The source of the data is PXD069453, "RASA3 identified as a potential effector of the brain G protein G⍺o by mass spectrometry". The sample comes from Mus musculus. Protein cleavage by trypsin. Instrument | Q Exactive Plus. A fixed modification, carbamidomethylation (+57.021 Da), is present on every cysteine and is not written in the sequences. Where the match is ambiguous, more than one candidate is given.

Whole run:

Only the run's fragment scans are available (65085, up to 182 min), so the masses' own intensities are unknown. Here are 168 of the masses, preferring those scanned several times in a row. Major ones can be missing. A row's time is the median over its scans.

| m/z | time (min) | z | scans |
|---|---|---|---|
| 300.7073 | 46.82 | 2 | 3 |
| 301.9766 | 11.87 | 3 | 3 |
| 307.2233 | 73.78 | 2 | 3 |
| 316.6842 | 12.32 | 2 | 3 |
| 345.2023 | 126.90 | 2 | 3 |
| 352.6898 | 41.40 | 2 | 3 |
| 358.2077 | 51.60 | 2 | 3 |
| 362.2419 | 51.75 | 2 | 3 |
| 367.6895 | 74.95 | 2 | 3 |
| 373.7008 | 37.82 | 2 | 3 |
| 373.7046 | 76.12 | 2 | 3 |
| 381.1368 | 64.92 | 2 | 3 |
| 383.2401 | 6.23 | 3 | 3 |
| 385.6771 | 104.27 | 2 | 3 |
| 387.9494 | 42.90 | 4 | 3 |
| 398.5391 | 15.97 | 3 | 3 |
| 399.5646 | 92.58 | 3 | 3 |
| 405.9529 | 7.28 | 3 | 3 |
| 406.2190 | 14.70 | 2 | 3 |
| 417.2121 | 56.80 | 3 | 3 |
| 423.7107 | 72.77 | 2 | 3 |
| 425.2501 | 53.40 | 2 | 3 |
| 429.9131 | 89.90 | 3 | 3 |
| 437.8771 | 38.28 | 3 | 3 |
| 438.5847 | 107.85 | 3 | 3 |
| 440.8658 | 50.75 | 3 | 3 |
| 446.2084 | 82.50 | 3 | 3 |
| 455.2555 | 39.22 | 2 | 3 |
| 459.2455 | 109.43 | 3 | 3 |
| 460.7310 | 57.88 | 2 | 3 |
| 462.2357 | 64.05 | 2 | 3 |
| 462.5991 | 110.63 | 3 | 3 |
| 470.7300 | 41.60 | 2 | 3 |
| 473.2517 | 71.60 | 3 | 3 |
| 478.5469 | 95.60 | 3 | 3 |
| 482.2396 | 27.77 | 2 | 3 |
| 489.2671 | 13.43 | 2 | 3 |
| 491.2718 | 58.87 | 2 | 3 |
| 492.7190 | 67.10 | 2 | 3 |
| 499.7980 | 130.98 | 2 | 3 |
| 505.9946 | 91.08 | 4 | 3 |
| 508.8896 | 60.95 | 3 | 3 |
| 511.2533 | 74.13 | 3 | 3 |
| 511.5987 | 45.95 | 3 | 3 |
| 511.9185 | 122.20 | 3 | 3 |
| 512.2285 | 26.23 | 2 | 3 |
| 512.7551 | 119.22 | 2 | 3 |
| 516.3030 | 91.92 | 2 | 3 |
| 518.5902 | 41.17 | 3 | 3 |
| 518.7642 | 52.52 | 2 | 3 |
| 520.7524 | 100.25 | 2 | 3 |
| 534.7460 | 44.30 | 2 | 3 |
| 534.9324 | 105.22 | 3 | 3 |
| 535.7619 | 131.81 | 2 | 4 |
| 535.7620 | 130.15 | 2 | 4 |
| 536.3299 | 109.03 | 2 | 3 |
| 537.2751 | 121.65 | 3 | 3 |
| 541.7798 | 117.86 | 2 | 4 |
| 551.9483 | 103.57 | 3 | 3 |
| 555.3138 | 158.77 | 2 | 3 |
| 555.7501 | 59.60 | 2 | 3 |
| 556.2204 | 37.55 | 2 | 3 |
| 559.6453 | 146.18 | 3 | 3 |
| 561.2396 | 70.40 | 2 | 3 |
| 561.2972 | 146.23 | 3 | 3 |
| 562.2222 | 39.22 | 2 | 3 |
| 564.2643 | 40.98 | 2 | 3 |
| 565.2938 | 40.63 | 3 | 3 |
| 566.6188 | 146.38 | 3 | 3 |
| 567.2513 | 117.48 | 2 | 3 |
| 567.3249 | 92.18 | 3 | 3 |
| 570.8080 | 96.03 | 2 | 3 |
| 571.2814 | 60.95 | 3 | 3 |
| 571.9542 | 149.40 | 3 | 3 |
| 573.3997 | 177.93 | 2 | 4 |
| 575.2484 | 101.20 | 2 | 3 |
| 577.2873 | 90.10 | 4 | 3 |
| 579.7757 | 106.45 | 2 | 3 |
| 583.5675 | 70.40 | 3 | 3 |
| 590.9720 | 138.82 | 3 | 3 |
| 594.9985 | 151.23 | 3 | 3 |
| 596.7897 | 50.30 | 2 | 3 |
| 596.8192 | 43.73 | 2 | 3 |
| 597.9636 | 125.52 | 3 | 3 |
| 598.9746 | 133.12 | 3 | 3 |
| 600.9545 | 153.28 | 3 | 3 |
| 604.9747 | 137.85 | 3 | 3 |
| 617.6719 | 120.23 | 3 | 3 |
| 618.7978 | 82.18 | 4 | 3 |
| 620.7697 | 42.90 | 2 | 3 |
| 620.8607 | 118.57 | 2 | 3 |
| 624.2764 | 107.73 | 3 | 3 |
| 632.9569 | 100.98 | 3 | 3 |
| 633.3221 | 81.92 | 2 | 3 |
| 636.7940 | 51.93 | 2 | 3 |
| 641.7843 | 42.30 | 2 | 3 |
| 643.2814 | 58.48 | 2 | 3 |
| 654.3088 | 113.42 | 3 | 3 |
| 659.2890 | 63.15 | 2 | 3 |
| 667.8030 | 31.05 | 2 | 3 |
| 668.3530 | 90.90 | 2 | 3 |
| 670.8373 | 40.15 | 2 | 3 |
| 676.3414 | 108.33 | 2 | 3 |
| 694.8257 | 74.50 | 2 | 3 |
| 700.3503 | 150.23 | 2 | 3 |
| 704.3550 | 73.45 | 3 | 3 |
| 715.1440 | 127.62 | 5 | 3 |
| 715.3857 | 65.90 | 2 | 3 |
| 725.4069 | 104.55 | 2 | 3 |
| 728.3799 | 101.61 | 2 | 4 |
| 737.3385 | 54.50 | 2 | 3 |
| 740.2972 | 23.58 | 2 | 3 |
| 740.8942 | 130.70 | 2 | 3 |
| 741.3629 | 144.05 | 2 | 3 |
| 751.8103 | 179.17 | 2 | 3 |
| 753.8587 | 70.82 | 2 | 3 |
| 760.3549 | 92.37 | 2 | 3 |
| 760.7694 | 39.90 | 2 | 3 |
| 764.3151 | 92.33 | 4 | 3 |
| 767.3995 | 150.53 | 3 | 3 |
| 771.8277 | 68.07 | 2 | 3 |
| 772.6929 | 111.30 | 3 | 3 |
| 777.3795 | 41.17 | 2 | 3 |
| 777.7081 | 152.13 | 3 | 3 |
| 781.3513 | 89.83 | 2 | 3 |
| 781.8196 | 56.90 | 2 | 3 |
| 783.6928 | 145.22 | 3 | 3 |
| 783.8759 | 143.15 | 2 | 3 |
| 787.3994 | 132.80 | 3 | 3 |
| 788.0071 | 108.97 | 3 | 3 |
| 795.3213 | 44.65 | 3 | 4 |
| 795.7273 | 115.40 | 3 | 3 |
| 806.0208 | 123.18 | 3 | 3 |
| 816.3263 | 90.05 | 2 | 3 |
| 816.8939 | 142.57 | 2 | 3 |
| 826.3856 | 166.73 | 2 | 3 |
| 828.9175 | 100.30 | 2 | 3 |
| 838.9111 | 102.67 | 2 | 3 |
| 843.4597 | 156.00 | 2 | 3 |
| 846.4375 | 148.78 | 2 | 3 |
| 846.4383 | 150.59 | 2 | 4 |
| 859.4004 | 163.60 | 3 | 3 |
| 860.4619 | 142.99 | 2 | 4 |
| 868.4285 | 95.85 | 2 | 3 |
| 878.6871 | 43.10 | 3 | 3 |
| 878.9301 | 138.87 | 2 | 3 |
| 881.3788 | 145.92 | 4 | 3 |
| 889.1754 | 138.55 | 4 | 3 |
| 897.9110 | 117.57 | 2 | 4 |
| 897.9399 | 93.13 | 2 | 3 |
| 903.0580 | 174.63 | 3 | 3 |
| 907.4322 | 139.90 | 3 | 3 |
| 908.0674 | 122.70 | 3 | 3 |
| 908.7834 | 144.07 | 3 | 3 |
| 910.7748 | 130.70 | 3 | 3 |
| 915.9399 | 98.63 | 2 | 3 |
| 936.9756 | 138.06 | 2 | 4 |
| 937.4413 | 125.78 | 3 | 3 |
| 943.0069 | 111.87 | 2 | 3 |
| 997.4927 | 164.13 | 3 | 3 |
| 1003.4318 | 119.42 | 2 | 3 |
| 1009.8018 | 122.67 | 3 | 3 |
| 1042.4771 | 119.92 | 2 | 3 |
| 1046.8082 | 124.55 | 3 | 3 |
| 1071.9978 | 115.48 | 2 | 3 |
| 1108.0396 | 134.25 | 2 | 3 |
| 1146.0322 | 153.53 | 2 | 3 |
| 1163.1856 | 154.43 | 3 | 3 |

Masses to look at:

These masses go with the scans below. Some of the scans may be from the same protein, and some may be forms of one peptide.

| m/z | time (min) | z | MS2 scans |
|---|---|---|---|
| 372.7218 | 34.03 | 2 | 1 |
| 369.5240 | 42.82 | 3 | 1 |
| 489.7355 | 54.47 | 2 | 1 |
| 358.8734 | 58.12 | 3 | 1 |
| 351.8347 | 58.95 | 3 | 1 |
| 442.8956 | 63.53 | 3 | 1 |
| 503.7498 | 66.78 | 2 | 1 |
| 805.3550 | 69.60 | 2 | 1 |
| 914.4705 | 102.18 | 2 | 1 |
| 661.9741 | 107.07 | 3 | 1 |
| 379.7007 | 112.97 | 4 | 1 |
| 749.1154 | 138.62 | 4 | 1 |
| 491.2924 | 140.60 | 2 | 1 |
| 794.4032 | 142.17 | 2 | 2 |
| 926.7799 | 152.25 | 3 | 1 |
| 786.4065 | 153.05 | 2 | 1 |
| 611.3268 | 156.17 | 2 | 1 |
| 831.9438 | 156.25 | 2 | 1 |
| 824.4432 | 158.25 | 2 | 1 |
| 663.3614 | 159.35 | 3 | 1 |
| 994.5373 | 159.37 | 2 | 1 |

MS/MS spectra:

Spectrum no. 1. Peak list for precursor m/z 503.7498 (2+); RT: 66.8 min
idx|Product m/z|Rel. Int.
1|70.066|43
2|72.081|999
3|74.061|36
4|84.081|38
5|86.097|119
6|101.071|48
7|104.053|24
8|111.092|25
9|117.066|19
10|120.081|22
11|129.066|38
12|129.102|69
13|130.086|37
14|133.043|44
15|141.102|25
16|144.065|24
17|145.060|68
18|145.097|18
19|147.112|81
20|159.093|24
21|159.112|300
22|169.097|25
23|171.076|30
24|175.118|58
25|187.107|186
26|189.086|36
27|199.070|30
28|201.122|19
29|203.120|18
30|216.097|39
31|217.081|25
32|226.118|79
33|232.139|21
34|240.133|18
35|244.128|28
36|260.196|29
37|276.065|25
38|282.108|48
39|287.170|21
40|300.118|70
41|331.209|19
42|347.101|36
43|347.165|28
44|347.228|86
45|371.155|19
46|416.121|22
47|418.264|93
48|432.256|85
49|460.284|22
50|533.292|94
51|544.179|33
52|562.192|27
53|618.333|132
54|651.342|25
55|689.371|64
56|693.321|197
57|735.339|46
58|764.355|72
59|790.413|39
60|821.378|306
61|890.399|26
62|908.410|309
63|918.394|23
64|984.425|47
Sequences that fit:
- DTTAWTVGR: 99%
Protein: Importin subunit beta-1 (Kpnb1, P70168)
Peak assignments: 72.08 immonium V, 618.33 y5+, 432.26 y4+, 300.12 b3-H2O+, 689.37 y6+, 175.12 y1+, 790.41 y7+, 189.09 a2+, 74.06 immonium T, 199.07 b2-H2O+, 217.08 b2+, 159.09 immonium W, 232.14 y2+, 371.16 b4-H2O+, 331.21 y3+

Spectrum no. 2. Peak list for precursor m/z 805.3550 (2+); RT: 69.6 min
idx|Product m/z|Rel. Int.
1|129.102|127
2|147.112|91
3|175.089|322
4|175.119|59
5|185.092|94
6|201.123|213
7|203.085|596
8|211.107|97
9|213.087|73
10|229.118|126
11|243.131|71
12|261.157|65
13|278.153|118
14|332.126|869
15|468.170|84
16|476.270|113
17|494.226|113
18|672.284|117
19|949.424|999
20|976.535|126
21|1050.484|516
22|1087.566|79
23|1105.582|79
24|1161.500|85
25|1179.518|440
Sequences that fit:
- MAEVETPTGAETDMK: 99%
Protein: Transmembrane protein 222 (Tmem222, Q8BVA2)
Peak assignments: 949.42 y9+, 332.13 b3+, 203.09 b2+, 1179.52 y11+, 175.09 a2+, 201.12 int EV-CO, 129.10 y1-H2O+, 229.12 int EV, 278.15 y2+, 494.23 y4+, 211.11 int EV-H2O, 147.11 y1+, 1161.50 y11-H2O+

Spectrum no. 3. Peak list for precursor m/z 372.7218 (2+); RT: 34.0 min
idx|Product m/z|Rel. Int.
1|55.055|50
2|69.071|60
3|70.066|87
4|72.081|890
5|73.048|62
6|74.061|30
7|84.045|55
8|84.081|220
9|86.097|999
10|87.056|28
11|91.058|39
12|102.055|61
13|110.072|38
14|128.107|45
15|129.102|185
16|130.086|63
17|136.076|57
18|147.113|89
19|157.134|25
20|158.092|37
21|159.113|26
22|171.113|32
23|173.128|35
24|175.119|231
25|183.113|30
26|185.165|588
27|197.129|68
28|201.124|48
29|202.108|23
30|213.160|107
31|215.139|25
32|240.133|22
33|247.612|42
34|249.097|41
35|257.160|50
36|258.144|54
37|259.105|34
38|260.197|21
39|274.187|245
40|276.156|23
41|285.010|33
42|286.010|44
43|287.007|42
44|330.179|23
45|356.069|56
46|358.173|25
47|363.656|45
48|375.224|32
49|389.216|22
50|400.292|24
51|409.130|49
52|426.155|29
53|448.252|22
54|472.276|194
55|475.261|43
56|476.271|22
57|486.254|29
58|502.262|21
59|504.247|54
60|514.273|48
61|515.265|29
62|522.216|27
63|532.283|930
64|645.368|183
Sequences that fit:
- VLGSNVR: 99%
Protein: Guanylate cyclase soluble subunit beta-1 (Gucy1b1, O54865)
Peak assignments: 86.10 immonium L/I, 532.28 y5+, 72.08 immonium V, 185.17 a2+, 274.19 y2+, 175.12 y1+, 645.37 y6+, 213.16 b2+, 258.14 int LGS, 257.16 y2-NH3+, 514.27 y5-H2O+, 475.26 y4+, 158.09 y1-NH3+, 259.11 int GSN, 171.11 int LG, 87.06 immonium N, 358.17 int GSNV, 240.13 int LGS-H2O

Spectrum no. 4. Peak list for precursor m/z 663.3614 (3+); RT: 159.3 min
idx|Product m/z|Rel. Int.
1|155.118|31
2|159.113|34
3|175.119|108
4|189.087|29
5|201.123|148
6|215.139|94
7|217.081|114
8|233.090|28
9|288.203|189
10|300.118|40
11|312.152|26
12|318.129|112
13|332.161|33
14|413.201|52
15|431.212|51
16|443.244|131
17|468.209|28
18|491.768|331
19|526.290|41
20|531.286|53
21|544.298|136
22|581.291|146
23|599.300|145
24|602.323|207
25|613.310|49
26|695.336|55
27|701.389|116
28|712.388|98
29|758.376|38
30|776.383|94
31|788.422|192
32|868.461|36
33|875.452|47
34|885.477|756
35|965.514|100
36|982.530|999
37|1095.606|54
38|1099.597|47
Sequences that fit:
- TDTLLYSVLPPSVANELR: 99%
Protein: Guanylate cyclase soluble subunit beta-1 (Gucy1b1, O54865)
Peak assignments: 982.53 y9+, 885.48 y8+, 491.77 y9++, 602.32 y5+, 788.42 y7+, 288.20 y2+, 544.30 b5+, 443.24 y8++, 701.39 y6+, 217.08 b2+, 318.13 b3+, 175.12 y1+, 776.38 b7-H2O+, 215.14 int TL, 1095.61 y10+, 531.29 y4+, 413.20 b4-H2O+, 431.21 b4+, 875.45 b8-H2O+, 526.29 b5-H2O+, 300.12 b3-H2O+, 189.09 a2+

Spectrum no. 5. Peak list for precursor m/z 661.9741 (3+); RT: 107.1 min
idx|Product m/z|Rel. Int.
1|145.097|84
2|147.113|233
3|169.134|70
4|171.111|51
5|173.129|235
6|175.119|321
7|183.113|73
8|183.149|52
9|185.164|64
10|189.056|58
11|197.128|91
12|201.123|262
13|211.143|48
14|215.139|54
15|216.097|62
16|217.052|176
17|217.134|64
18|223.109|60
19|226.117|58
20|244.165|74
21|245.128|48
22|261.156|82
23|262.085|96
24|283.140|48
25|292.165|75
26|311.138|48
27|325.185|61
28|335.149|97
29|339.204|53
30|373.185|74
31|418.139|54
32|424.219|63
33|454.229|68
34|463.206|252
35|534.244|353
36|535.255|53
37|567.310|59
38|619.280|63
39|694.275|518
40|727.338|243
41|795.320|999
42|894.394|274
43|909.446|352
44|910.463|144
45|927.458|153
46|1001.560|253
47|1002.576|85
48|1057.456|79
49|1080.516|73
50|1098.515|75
Sequences that fit:
- LPVQECLSYVTCAQCR: 99%
Protein: Plexin-B2 (Plxnb2, B2RXS4)
Peak assignments: 795.32 y6+, 694.28 y5+, 534.24 y4+, 909.45 b8-H2O+, 175.12 y1+, 894.39 y7+, 201.12 int LS, 463.21 y3+, 727.34 b6+, 173.13 int LS-CO, 927.46 b8+, 335.15 y2+, 262.09 int TC, 197.13 int PV, 1057.46 y8+, 183.11 int LS-H2O, 169.13 int PV-CO, 454.23 int PVQE, 325.19 int PVQ, 567.31 b5+, 418.14 int QEC, 183.15 a2+, 211.14 b2+

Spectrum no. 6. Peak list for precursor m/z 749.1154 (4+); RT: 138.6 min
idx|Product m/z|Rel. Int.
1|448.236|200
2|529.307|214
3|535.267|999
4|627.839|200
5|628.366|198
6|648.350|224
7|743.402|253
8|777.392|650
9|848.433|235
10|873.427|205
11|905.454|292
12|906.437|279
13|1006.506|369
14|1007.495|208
Sequences that fit:
- SKEGLLDVEKLECEDELTGAEISCLR: 90%
Protein: Guanylate cyclase soluble subunit beta-1 (Gucy1b1, O54865)
Peak assignments: 535.27 y4+, 777.39 y6+, 1006.51 y9+, 905.45 y8+, 743.40 b7+, 848.43 y7+, 648.35 y5+, 873.43 b15++, 448.24 y3+, 628.37 b6+

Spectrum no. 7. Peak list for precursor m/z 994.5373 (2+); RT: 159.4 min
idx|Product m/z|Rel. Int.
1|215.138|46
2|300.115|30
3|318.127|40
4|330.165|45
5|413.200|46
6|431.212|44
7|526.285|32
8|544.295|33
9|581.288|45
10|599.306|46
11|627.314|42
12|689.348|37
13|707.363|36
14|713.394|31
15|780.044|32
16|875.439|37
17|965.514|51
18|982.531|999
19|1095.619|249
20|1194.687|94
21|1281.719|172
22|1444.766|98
The same neutral mass as scan 4, in a different charge state and at about the same time. Shared peaks include that scan's b3+, b4+, b5+, y9+ and y10+.
Sequences that fit:
- TDTLLYSVLPPSVANELR: 90%
Protein: Guanylate cyclase soluble subunit beta-1 (Gucy1b1, O54865)
Peak assignments: 982.53 y9+, 1095.62 y10+, 1281.72 y12+, 1444.77 y13+, 1194.69 y11+, 965.51 y9-NH3+, 413.20 b4-H2O+, 215.14 int TL, 330.17 int DTL, 431.21 b4+, 318.13 b3+, 689.35 b6-H2O+, 875.44 b8-H2O+, 707.36 b6+, 544.30 b5+, 526.29 b5-H2O+, 300.12 b3-H2O+

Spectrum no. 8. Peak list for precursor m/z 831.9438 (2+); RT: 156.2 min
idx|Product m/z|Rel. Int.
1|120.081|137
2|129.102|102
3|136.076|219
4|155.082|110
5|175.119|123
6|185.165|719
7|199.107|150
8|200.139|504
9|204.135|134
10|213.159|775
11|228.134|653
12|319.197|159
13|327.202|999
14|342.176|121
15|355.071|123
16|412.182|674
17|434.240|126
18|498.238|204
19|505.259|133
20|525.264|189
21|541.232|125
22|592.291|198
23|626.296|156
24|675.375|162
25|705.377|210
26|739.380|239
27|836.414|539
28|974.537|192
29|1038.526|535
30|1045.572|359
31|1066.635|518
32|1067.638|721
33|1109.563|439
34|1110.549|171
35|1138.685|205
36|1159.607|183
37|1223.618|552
Sequences that fit:
- VLNLNAGEILQM(+15.99)FGK: 99%
Protein: Guanylate cyclase soluble subunit beta-1 (Gucy1b1, O54865)
Peak assignments: 327.20 b3+, 213.16 b2+, 185.17 a2+, 228.13 int LN, 1223.62 y11+, 1038.53 y9+, 200.14 int LN-CO, 1109.56 y10+, 1045.57 y10-CH4SO+, 739.38 y6+, 498.24 y4+, 1159.61 y11-CH4SO+, 626.30 y5+, 120.08 immonium F, 204.14 y2+, 434.24 y4-CH4SO+, 342.18 int NLN, 129.10 y1-H2O+
Probable second peptide in the scan: AEGSDVANAVLDGADCIMLSGETAK (3+), giving 319.20 y3+, 505.26 y5+, 592.29 y6+, 705.38 y7+, 836.41 y8+

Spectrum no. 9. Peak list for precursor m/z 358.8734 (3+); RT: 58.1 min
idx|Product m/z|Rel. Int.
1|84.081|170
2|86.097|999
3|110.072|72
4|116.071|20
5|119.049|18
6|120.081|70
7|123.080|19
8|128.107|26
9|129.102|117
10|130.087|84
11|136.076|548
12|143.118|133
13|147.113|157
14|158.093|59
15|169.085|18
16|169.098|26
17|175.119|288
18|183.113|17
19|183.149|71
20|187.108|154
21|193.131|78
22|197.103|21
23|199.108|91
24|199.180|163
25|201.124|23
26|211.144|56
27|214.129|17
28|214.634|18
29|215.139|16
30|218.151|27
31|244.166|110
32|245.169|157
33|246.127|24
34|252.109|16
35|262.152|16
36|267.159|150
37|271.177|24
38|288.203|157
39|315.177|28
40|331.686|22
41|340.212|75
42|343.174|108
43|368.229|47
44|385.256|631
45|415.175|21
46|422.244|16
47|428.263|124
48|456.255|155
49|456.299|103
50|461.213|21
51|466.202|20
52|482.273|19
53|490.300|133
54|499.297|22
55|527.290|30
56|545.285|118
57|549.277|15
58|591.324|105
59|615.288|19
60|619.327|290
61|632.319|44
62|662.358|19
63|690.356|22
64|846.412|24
Sequences that fit:
- GREIYAPIR: 99%
Protein: Inactive hydroxysteroid dehydrogenase-like protein 1 (Hsdl1, Q8BTX9)
Peak assignments: 86.10 immonium L/I, 385.26 y3+, 136.08 immonium Y, 175.12 y1+, 288.20 y2+, 456.26 b4+, 428.26 a4+, 343.17 b3+, 193.13 y3++, 183.15 int PI-CO, 158.09 y1-NH3+, 211.14 int PI, 368.23 y3-NH3+, 315.18 a3+, 169.10 int AP, 271.18 y2-NH3+, 690.36 b6+, 197.10 b2-NH3+, 662.36 a6+, 214.13 b2+, 422.24 y7-H2O++

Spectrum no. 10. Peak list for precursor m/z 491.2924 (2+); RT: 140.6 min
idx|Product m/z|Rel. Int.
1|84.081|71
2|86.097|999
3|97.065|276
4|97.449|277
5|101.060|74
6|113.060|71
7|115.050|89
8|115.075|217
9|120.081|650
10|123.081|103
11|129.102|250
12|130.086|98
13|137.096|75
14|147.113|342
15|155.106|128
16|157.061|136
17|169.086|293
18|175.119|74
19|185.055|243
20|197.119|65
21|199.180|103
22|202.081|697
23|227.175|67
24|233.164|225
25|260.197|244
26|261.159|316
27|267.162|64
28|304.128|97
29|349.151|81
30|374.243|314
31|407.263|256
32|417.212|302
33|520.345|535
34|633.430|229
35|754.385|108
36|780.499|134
Sequences that fit:
- SNFIIFLK: 99%
Protein: P2Y purinoceptor 12 (P2ry12, Q9CPV9)
Peak assignments: 86.10 immonium L/I, 202.08 b2+, 120.08 immonium F, 520.35 y4+, 147.11 y1+, 261.16 int FI, 374.24 int FII, 407.26 y3+, 129.10 y1-H2O+, 260.20 y2+, 185.06 b2-NH3+, 633.43 y5+, 233.16 int FI-CO, 780.50 y6+, 199.18 int II-CO, 130.09 y1-NH3+, 349.15 b3+, 84.08 immonium K-NH3, 227.18 int II

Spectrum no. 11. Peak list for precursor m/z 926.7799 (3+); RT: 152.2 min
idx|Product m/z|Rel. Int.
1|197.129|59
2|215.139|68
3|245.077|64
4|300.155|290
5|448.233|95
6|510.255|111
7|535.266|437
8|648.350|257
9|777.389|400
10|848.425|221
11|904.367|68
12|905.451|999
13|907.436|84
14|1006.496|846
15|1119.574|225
Compared with scan 6, this peptide measures about 215.11 Da lighter. The peaks in common include scan 6's y3+, y4+, y5+, y6+, y7+, y8+ and y9+.
Sequences that fit:
- EGLLDVEKLECEDELTGAEISCLR: 90%
Protein: Guanylate cyclase soluble subunit beta-1 (Gucy1b1, O54865)
Peak assignments: 905.45 y8+, 1006.50 y9+, 535.27 y4+, 777.39 y6+, 300.16 b3+, 648.35 y5+, 1119.57 y10+, 848.43 y7+, 510.26 b5-H2O+, 448.23 y3+, 215.14 int LT, 245.08 int ED, 197.13 int LT-H2O

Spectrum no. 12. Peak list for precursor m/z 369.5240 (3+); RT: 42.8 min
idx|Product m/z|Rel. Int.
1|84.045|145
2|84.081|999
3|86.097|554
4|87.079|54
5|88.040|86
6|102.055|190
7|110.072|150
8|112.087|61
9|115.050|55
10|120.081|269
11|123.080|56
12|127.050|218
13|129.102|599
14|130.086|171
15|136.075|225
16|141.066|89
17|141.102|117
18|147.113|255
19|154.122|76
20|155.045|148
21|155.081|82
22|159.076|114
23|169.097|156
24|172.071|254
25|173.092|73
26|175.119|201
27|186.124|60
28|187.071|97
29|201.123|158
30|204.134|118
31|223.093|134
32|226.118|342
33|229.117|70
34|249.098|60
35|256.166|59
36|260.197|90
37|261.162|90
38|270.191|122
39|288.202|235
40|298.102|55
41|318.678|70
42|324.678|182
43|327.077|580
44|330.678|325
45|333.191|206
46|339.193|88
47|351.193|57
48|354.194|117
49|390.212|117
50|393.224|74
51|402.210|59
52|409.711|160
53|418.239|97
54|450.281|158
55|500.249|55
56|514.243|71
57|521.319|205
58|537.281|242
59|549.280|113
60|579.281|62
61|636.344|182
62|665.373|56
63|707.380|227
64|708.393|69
Sequences that fit:
- GNVEADAFRK: 99%
Protein: F-box only protein 22 (Fbxo22, Q78JE5)
Peak assignments: 84.08 immonium K-NH3, 129.10 y1-H2O+, 120.08 immonium F, 147.11 y1+, 172.07 b2+, 707.38 y6+, 521.32 y4+, 102.06 immonium E, 636.34 y5+, 130.09 y1-NH3+, 409.71 y7-H2O++, 450.28 y3+, 155.05 b2-NH3+, 84.05 immonium E-H2O, 354.19 y6++, 261.16 y4++, 88.04 immonium D, 318.68 y5++, 112.09 immonium R-NH3

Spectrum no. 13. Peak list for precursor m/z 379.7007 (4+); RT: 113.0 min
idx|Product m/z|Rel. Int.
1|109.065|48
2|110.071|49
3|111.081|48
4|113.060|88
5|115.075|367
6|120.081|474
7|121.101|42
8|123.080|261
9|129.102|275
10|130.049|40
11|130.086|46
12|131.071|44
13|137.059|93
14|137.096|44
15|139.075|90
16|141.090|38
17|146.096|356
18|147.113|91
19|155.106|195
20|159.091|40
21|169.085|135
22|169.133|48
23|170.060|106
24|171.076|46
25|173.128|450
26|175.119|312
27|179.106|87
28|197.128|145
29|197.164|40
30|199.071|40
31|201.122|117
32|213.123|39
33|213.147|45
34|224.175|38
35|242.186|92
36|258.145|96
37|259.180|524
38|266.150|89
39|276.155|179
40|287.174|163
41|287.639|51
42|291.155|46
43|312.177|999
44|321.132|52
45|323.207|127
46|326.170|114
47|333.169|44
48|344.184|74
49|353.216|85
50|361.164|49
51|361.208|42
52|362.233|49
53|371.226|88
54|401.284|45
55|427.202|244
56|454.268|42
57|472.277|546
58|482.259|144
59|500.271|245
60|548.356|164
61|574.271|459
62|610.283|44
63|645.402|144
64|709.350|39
Sequences that fit:
- KLEEIESLFDHR: 99%
Protein: Proton myo-inositol cotransporter (Slc2a13, Q3UHK1)
Peak assignments: 312.18 y2+, 472.28 a4+, 120.08 immonium F, 574.27 y4+, 175.12 y1+, 500.27 b4+, 427.20 y3+, 482.26 b4-H2O+, 242.19 b2+, 371.23 b3+, 353.22 b3-H2O+, 344.18 y5++, 287.64 y4++, 110.07 immonium H, 224.18 b2-H2O+

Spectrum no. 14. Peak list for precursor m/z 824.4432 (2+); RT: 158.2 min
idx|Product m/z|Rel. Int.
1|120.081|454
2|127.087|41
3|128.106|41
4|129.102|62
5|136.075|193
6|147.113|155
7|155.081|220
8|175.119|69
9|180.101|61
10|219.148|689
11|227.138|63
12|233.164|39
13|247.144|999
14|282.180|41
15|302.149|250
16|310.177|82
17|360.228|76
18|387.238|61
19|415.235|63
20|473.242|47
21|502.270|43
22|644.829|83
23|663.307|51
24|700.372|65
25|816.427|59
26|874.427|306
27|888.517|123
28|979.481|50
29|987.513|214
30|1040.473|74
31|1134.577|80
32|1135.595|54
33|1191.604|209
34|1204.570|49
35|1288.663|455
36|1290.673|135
Sequences that fit:
- VFLPGFLSSNLYYK: 99%
Protein: A-kinase anchor protein 10, mitochondrial (Akap10, O88845)
Peak assignments: 247.14 b2+, 219.15 a2+, 1288.66 y11+, 120.08 immonium F, 874.43 y7+, 302.15 int PGF, 155.08 int PG, 987.51 y8+, 1191.60 y10+, 136.08 immonium Y, 147.11 y1+, 644.83 y11++, 310.18 y2+, 1134.58 y9+, 360.23 b3+, 700.37 y5+, 415.24 int FLPG, 129.10 y1-H2O+, 473.24 y3+, 127.09 int PG-CO

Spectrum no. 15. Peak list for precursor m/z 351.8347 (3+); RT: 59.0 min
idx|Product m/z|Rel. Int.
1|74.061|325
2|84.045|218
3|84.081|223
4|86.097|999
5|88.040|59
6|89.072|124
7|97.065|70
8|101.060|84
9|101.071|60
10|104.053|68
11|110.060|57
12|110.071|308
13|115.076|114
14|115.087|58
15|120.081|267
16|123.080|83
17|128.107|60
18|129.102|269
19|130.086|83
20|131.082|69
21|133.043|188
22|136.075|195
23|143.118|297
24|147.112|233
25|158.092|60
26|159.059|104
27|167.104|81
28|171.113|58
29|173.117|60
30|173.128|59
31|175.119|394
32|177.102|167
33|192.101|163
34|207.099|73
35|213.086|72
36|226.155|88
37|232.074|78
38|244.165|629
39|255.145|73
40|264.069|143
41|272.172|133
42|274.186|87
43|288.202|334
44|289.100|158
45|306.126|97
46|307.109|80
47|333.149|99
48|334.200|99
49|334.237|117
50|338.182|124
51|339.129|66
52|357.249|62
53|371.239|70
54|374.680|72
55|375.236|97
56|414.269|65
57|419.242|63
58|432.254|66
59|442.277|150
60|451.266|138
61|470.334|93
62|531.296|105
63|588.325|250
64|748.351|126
Sequences that fit:
- TGFCHLYR: 99%
Protein: Dipeptidyl peptidase 9 (Dpp9, Q8BVG4)
Peak assignments: 86.10 immonium L/I, 175.12 y1+, 74.06 a1+, 110.07 immonium H, 120.08 immonium F, 588.33 y4+, 136.08 immonium Y, 133.04 immonium C(cam), 451.27 y3+, 748.35 y5+, 338.18 y2+, 374.68 y5++, 131.08 a2+, 158.09 y1-NH3+

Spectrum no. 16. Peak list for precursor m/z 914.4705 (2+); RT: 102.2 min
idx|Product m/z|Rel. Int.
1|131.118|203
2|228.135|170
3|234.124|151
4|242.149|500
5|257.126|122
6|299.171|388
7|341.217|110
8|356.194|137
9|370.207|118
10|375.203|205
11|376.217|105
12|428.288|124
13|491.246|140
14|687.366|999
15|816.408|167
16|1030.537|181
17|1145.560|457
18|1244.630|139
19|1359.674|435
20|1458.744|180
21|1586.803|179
Sequences that fit:
- LQGAVDVDTLEPVDAASK: 99%
Protein: BAI1-associated protein 3 (Baiap3, Q80TT2)
Peak assignments: 687.37 y7+, 242.15 b2+, 1145.56 y11+, 1359.67 y13+, 299.17 b3+, 1030.54 y10+, 1458.74 y14+, 1586.80 y16+, 228.14 int GAV, 816.41 y8+, 491.25 y5+, 1244.63 y12+, 356.19 int QGAV, 257.13 int QGA, 370.21 b4+, 376.22 y4+

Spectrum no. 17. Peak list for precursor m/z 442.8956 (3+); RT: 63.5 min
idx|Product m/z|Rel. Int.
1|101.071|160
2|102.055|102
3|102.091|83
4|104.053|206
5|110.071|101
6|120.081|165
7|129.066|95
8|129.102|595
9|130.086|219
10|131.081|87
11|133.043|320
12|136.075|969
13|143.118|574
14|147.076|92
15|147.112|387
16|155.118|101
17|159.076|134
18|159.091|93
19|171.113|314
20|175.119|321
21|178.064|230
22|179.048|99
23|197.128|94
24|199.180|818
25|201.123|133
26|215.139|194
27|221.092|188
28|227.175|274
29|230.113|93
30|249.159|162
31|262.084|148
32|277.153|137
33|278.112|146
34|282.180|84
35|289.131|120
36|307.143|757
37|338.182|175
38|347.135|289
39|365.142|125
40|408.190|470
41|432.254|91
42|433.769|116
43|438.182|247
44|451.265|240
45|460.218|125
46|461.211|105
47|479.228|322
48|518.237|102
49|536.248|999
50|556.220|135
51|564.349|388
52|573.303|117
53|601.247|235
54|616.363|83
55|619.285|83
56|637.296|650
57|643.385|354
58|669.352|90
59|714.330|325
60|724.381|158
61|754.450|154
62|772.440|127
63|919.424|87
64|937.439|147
Sequences that fit:
- IIYGGSVTGATCK: 99%
Protein: Triosephosphate isomerase (Tpi1, P17751)
Peak assignments: 536.25 y5+, 136.08 immonium Y, 199.18 a2+, 307.14 y2+, 637.30 y6+, 129.10 y1-H2O+, 408.19 y3+, 147.11 y1+, 479.23 y4+, 133.04 immonium C(cam), 227.18 b2+, 130.09 y1-NH3+, 221.09 int YG, 249.16 int IY-CO, 101.07 int GA-CO, 262.08 int TC, 937.44 y10+, 278.11 int YGG, 277.15 int IY, 159.08 int TG, 201.12 int VT, 365.14 int YGGS, 460.22 y10-H2O++, 289.13 y2-H2O+, 573.30 b6-H2O+, 518.24 y5-H2O+, 129.07 int GA, 230.11 int TGA, 131.08 int TG-CO, 919.42 y10-H2O+, 619.29 y6-H2O+

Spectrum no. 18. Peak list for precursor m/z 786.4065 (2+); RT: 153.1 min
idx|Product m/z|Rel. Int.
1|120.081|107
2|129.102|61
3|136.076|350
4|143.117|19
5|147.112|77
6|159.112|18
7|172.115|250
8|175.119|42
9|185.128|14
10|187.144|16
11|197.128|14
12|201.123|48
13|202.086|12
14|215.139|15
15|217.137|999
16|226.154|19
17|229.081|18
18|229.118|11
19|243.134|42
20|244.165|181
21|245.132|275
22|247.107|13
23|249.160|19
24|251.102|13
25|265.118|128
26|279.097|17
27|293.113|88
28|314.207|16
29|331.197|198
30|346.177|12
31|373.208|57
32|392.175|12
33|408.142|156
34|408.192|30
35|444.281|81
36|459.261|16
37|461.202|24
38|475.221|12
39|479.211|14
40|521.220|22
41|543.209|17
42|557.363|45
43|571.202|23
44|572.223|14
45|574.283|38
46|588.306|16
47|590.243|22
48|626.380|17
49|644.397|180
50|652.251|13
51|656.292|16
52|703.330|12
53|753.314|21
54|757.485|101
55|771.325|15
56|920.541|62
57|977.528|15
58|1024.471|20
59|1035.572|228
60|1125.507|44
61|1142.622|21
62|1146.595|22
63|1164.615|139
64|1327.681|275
Sequences that fit:
- MIYEDYISILSPK: 99%
Protein: Regulator of G-protein signaling 17 (Rgs17, G5E8E0)
Peak assignments: 217.14 a2+, 136.08 immonium Y, 245.13 b2+, 1327.68 y11+, 1035.57 y9+, 331.20 y3+, 244.17 y2+, 644.40 y6+, 408.14 int YED, 1164.62 y10+, 265.12 int YE-CO, 757.49 y7+, 293.11 int YE, 444.28 y4+, 147.11 y1+, 920.54 y8+, 129.10 y1-H2O+, 201.12 int IS, 557.36 y5+, 408.19 b3+, 571.20 int YEDY, 521.22 int IYED, 1146.60 y10-H2O+, 226.15 y2-H2O+, 279.10 int DY, 626.38 y6-H2O+, 314.21 int ISI, 479.21 int DYIS, 251.10 int DY-CO

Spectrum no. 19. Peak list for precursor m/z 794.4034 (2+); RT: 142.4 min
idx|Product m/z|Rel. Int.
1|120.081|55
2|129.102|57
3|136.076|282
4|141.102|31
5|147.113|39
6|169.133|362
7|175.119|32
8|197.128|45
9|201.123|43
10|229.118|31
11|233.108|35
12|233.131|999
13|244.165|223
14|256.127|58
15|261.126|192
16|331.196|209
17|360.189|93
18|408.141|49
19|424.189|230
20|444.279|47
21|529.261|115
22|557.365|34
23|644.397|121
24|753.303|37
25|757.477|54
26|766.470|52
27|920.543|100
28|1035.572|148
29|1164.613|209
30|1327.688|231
Against scan 18, the neutral mass is about 15.99 Da heavier. The peaks in common include that scan's y4+, y5+, y6+, y7+, y8+, y9+, y10+ and y11+. Shifted by that mass: that scan's b2+ to 261.13, b3+ to 424.19.
Sequences that fit:
- M(+15.99)IYEDYISILSPK: 99%
Protein: Regulator of G-protein signaling 17 (Rgs17, G5E8E0)
Peak assignments: 233.13 a2+, 136.08 immonium Y, 1327.69 y11+, 424.19 b3+, 244.17 y2+, 331.20 y3+, 1164.61 y10+, 261.13 b2+, 1035.57 y9+, 644.40 y6+, 920.54 y8+, 360.19 b3-CH4SO+, 129.10 y1-H2O+, 757.48 y7+, 408.14 int YED, 444.28 y4+, 197.13 b2-CH4SO+, 201.12 int IS, 147.11 y1+, 557.37 y5+

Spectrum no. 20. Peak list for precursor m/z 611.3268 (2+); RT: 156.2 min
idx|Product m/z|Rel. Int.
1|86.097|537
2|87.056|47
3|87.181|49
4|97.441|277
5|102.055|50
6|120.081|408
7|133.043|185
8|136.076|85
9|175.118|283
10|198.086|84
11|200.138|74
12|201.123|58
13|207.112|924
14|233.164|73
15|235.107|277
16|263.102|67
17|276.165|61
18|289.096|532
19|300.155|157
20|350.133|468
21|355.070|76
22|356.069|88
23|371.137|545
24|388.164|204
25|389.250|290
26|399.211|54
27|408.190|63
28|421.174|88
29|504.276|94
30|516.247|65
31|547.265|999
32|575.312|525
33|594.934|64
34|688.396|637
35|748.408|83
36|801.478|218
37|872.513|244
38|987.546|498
Sequences that fit:
- SFDALLADLTR: 99%
Protein: Neuronal migration protein doublecortin (Dcx, O88809)
Peak assignments: 207.11 a2+, 688.40 y6+, 86.10 immonium L/I, 575.31 y5+, 987.55 y9+, 350.13 b3+, 120.08 immonium F, 389.25 y3+, 175.12 y1+, 235.11 b2+, 872.51 y8+, 801.48 y7+, 300.16 int DAL, 504.28 y4+, 421.17 b4+, 263.10 int FD, 516.25 b5-H2O+, 276.17 y2+

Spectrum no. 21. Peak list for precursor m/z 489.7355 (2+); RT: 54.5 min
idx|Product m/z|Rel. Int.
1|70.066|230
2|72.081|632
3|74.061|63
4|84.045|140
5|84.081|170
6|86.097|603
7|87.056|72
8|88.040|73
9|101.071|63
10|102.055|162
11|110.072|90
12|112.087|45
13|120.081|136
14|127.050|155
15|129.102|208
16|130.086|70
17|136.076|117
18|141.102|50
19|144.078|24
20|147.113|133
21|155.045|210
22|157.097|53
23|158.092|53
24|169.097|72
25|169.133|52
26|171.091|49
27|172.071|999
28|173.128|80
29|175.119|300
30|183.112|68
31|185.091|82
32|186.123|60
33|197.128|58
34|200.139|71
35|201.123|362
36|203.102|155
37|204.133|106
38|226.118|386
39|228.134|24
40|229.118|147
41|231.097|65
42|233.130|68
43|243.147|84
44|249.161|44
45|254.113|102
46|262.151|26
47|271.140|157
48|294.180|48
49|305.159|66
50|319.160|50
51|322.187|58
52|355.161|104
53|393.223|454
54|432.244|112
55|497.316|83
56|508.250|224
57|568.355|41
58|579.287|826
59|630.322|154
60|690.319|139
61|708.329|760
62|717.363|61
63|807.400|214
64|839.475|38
Compared with scan 12, the neutral mass is about 128.09 Da lighter. Recurring here: scan 12's b2+. Moved by the same mass: scan 12's y3+ to 322.19 (y2+ here), y4+ to 393.22 (y3+ here), y5+ to 508.25 (y4+ here), y6+ to 579.29 (y5+ here).
Sequences that fit:
- GNVEADAFR: 99%
Protein: F-box only protein 22 (Fbxo22, Q78JE5)
Peak assignments: 172.07 b2+, 579.29 y5+, 708.33 y6+, 72.08 immonium V, 393.22 y3+, 201.12 int VE-CO, 175.12 y1+, 508.25 y4+, 807.40 y7+, 155.05 b2-NH3+, 102.06 immonium E, 271.14 b3+, 229.12 int VE, 84.05 immonium E-H2O, 690.32 y6-H2O+, 120.08 immonium F, 254.11 b3-NH3+, 243.15 a3+, 88.04 immonium D, 87.06 immonium N, 305.16 y2-NH3+, 322.19 y2+, 158.09 y1-NH3+, 112.09 immonium R-NH3, 144.08 a2+

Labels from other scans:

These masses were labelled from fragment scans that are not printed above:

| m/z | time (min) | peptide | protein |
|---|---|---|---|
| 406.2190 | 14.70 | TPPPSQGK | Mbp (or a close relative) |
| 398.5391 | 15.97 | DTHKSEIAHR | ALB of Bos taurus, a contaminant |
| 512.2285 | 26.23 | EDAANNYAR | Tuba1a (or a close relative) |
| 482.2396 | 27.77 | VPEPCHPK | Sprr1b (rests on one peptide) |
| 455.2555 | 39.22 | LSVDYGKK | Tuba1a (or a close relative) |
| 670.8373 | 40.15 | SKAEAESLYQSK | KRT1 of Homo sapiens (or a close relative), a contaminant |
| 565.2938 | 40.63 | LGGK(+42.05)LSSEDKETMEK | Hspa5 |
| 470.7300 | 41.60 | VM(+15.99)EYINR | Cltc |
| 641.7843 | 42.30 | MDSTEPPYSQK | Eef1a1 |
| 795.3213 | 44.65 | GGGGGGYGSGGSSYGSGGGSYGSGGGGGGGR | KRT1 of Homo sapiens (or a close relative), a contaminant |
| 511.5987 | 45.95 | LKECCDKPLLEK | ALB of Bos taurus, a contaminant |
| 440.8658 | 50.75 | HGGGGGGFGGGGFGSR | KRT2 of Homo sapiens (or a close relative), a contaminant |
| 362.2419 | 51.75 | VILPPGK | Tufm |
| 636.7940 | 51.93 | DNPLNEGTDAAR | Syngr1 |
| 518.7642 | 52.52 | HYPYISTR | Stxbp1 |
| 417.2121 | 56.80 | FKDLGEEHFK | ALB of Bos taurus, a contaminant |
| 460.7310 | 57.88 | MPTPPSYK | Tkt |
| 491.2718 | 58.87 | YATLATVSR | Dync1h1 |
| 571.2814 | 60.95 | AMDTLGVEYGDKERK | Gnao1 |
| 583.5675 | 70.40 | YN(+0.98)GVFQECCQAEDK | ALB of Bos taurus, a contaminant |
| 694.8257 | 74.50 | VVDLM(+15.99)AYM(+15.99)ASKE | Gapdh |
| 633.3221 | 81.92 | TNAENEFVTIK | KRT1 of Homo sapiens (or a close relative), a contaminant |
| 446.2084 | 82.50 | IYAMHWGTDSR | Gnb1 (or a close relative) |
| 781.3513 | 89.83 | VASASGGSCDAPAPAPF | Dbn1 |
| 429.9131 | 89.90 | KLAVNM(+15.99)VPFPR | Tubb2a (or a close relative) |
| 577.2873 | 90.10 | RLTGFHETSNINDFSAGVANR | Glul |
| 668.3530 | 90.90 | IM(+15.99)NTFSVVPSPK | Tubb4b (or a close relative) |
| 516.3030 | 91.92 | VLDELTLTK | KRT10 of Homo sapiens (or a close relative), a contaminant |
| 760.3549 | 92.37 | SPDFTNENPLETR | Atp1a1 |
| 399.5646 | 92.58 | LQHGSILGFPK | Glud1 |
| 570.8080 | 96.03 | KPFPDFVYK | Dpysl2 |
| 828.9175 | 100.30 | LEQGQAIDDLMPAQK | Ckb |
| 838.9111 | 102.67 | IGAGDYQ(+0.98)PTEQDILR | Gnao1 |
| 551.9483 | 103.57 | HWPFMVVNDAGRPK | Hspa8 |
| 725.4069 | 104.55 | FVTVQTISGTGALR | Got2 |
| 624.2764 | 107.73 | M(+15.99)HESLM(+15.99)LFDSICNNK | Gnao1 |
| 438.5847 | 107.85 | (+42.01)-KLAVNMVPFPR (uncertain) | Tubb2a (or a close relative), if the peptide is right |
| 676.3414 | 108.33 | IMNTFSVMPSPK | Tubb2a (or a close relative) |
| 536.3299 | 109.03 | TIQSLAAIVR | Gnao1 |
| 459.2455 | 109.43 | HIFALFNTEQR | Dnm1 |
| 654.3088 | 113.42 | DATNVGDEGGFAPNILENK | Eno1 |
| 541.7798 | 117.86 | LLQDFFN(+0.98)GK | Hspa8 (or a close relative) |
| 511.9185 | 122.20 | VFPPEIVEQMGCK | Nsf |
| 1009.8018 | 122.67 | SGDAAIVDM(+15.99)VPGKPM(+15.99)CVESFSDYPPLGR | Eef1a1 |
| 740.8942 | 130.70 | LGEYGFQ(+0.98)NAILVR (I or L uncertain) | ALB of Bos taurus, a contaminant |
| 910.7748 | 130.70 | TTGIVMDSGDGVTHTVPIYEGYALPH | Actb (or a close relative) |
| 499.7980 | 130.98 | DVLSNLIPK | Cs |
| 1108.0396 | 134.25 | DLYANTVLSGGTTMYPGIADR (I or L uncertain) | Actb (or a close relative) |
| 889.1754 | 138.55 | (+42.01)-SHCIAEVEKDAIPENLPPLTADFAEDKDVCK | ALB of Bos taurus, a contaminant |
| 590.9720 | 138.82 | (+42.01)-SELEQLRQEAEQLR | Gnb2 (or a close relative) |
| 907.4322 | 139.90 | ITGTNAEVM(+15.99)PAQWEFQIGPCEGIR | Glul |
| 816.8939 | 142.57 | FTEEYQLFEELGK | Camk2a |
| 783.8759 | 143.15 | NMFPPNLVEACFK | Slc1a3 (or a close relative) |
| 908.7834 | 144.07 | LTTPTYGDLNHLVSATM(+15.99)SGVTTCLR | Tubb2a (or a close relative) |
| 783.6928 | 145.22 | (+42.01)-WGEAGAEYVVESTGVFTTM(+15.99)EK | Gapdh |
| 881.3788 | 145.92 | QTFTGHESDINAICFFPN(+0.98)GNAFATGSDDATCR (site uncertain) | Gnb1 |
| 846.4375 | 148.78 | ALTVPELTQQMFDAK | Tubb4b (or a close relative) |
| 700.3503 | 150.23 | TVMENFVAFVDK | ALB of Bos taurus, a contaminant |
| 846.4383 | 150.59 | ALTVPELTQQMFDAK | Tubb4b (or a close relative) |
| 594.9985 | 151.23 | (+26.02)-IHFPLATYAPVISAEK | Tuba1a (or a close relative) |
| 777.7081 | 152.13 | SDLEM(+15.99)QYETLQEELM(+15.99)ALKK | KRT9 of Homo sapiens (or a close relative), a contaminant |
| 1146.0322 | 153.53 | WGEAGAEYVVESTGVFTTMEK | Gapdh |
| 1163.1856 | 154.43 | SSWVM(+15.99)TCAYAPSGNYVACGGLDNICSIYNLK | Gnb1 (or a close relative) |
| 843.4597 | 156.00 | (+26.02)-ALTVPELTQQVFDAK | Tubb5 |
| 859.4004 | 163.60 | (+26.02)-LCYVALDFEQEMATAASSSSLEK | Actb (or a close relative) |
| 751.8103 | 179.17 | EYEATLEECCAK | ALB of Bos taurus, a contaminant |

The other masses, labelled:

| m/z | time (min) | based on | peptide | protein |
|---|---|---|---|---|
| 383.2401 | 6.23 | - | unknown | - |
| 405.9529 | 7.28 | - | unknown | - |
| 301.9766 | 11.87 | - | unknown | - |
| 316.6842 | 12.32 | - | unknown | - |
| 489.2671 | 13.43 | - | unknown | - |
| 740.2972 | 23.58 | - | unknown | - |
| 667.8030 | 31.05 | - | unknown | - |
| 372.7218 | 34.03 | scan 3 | VLGSNVR | Gucy1b1 |
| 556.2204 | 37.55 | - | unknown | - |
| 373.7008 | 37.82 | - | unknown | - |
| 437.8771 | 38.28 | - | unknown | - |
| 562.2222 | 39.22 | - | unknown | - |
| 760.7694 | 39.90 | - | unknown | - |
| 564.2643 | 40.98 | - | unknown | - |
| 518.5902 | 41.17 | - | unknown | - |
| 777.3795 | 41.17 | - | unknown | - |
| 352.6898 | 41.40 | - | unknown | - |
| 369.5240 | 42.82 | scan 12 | GNVEADAFRK | Fbxo22 |
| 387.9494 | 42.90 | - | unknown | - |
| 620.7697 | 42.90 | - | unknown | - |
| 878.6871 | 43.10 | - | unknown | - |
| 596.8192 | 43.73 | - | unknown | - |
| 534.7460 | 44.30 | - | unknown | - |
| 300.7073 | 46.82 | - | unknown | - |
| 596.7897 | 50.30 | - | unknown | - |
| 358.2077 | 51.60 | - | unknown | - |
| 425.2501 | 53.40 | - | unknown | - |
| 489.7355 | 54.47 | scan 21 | GNVEADAFR | Fbxo22 |
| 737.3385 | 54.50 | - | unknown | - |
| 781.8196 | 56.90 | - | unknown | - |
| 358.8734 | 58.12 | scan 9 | GREIYAPIR | Hsdl1 |
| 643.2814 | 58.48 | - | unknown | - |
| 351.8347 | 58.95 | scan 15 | TGFCHLYR | Dpp9 |
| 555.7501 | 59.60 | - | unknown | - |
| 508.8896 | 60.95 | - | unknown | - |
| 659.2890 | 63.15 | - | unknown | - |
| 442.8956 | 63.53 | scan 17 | IIYGGSVTGATCK | Tpi1 |
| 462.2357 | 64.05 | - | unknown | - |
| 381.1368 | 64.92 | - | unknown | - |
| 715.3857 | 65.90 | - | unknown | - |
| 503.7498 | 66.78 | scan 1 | DTTAWTVGR | Kpnb1 |
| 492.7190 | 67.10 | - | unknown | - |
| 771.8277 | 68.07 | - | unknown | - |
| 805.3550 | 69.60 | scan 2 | MAEVETPTGAETDMK | Tmem222 |
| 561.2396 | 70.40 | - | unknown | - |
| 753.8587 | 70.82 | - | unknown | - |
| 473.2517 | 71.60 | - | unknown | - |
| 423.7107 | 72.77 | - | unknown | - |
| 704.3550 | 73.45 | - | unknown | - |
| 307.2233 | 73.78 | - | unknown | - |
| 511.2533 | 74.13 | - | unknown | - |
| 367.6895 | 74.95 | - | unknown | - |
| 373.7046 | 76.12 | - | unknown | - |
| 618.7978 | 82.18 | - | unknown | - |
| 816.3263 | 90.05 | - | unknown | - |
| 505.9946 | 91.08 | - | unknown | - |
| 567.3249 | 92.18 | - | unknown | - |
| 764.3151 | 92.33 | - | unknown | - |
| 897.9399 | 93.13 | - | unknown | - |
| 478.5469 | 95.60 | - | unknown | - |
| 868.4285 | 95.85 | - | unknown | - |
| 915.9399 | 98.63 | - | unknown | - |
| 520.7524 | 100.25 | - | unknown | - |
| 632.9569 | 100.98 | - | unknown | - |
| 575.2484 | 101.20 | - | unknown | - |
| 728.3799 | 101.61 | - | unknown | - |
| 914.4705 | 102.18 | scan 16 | LQGAVDVDTLEPVDAASK | Baiap3 |
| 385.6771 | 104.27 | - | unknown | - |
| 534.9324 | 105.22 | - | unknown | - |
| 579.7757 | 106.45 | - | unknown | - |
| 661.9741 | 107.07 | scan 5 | LPVQECLSYVTCAQCR | Plxnb2 |
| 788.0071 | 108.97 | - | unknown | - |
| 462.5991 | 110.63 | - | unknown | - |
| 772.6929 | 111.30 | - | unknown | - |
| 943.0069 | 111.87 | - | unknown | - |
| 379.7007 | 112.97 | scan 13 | KLEEIESLFDHR | Slc2a13 |
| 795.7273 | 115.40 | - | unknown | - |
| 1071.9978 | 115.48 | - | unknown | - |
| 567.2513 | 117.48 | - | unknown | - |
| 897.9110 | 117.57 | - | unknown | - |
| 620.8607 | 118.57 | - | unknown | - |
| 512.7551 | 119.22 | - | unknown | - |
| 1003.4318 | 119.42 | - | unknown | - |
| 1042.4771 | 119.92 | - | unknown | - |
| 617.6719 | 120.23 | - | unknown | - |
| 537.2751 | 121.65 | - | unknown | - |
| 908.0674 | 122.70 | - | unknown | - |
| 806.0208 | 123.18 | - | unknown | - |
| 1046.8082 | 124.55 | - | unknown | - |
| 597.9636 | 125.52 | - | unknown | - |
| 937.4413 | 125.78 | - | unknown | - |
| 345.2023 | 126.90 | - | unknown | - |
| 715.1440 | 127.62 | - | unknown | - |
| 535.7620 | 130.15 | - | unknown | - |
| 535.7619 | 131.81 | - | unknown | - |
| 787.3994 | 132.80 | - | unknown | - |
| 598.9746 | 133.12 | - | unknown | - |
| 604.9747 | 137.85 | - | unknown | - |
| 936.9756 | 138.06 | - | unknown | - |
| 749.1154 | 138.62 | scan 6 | SKEGLLDVEKLECEDELTGAEISCLR | Gucy1b1 |
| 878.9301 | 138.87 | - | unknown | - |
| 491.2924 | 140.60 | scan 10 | SNFIIFLK | P2ry12 |
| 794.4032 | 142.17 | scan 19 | M(+15.99)IYEDYISILSPK | Rgs17 |
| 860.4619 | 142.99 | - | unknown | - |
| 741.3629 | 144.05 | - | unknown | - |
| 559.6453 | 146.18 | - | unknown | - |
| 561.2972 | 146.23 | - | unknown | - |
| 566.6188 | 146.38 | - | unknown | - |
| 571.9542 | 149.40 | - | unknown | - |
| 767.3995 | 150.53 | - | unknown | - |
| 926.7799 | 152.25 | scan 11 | EGLLDVEKLECEDELTGAEISCLR | Gucy1b1 |
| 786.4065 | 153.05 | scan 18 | MIYEDYISILSPK | Rgs17 |
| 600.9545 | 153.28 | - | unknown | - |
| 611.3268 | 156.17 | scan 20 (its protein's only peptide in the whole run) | SFDALLADLTR | Dcx (rests on one peptide) |
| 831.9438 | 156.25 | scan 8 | VLNLNAGEILQM(+15.99)FGK | Gucy1b1 |
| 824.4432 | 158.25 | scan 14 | VFLPGFLSSNLYYK | Akap10 |
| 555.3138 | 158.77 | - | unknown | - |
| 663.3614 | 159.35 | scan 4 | TDTLLYSVLPPSVANELR | Gucy1b1 |
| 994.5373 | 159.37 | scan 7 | TDTLLYSVLPPSVANELR | Gucy1b1 |
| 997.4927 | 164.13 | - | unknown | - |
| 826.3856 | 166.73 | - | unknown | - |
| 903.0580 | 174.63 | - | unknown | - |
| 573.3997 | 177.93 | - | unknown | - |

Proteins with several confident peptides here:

- Scans 3, 4, 6, 7, 8 and 11: 5 peptides of Guanylate cyclase soluble subunit beta-1 (Gucy1b1, O54865). These scans cover residues 58-72, 89-95, 280-305 and 390-407 of its 620 residues.
- Scans 12 and 21: 2 peptides of F-box only protein 22 (Fbxo22, Q78JE5). These scans cover residues 337-346 of its 402 residues.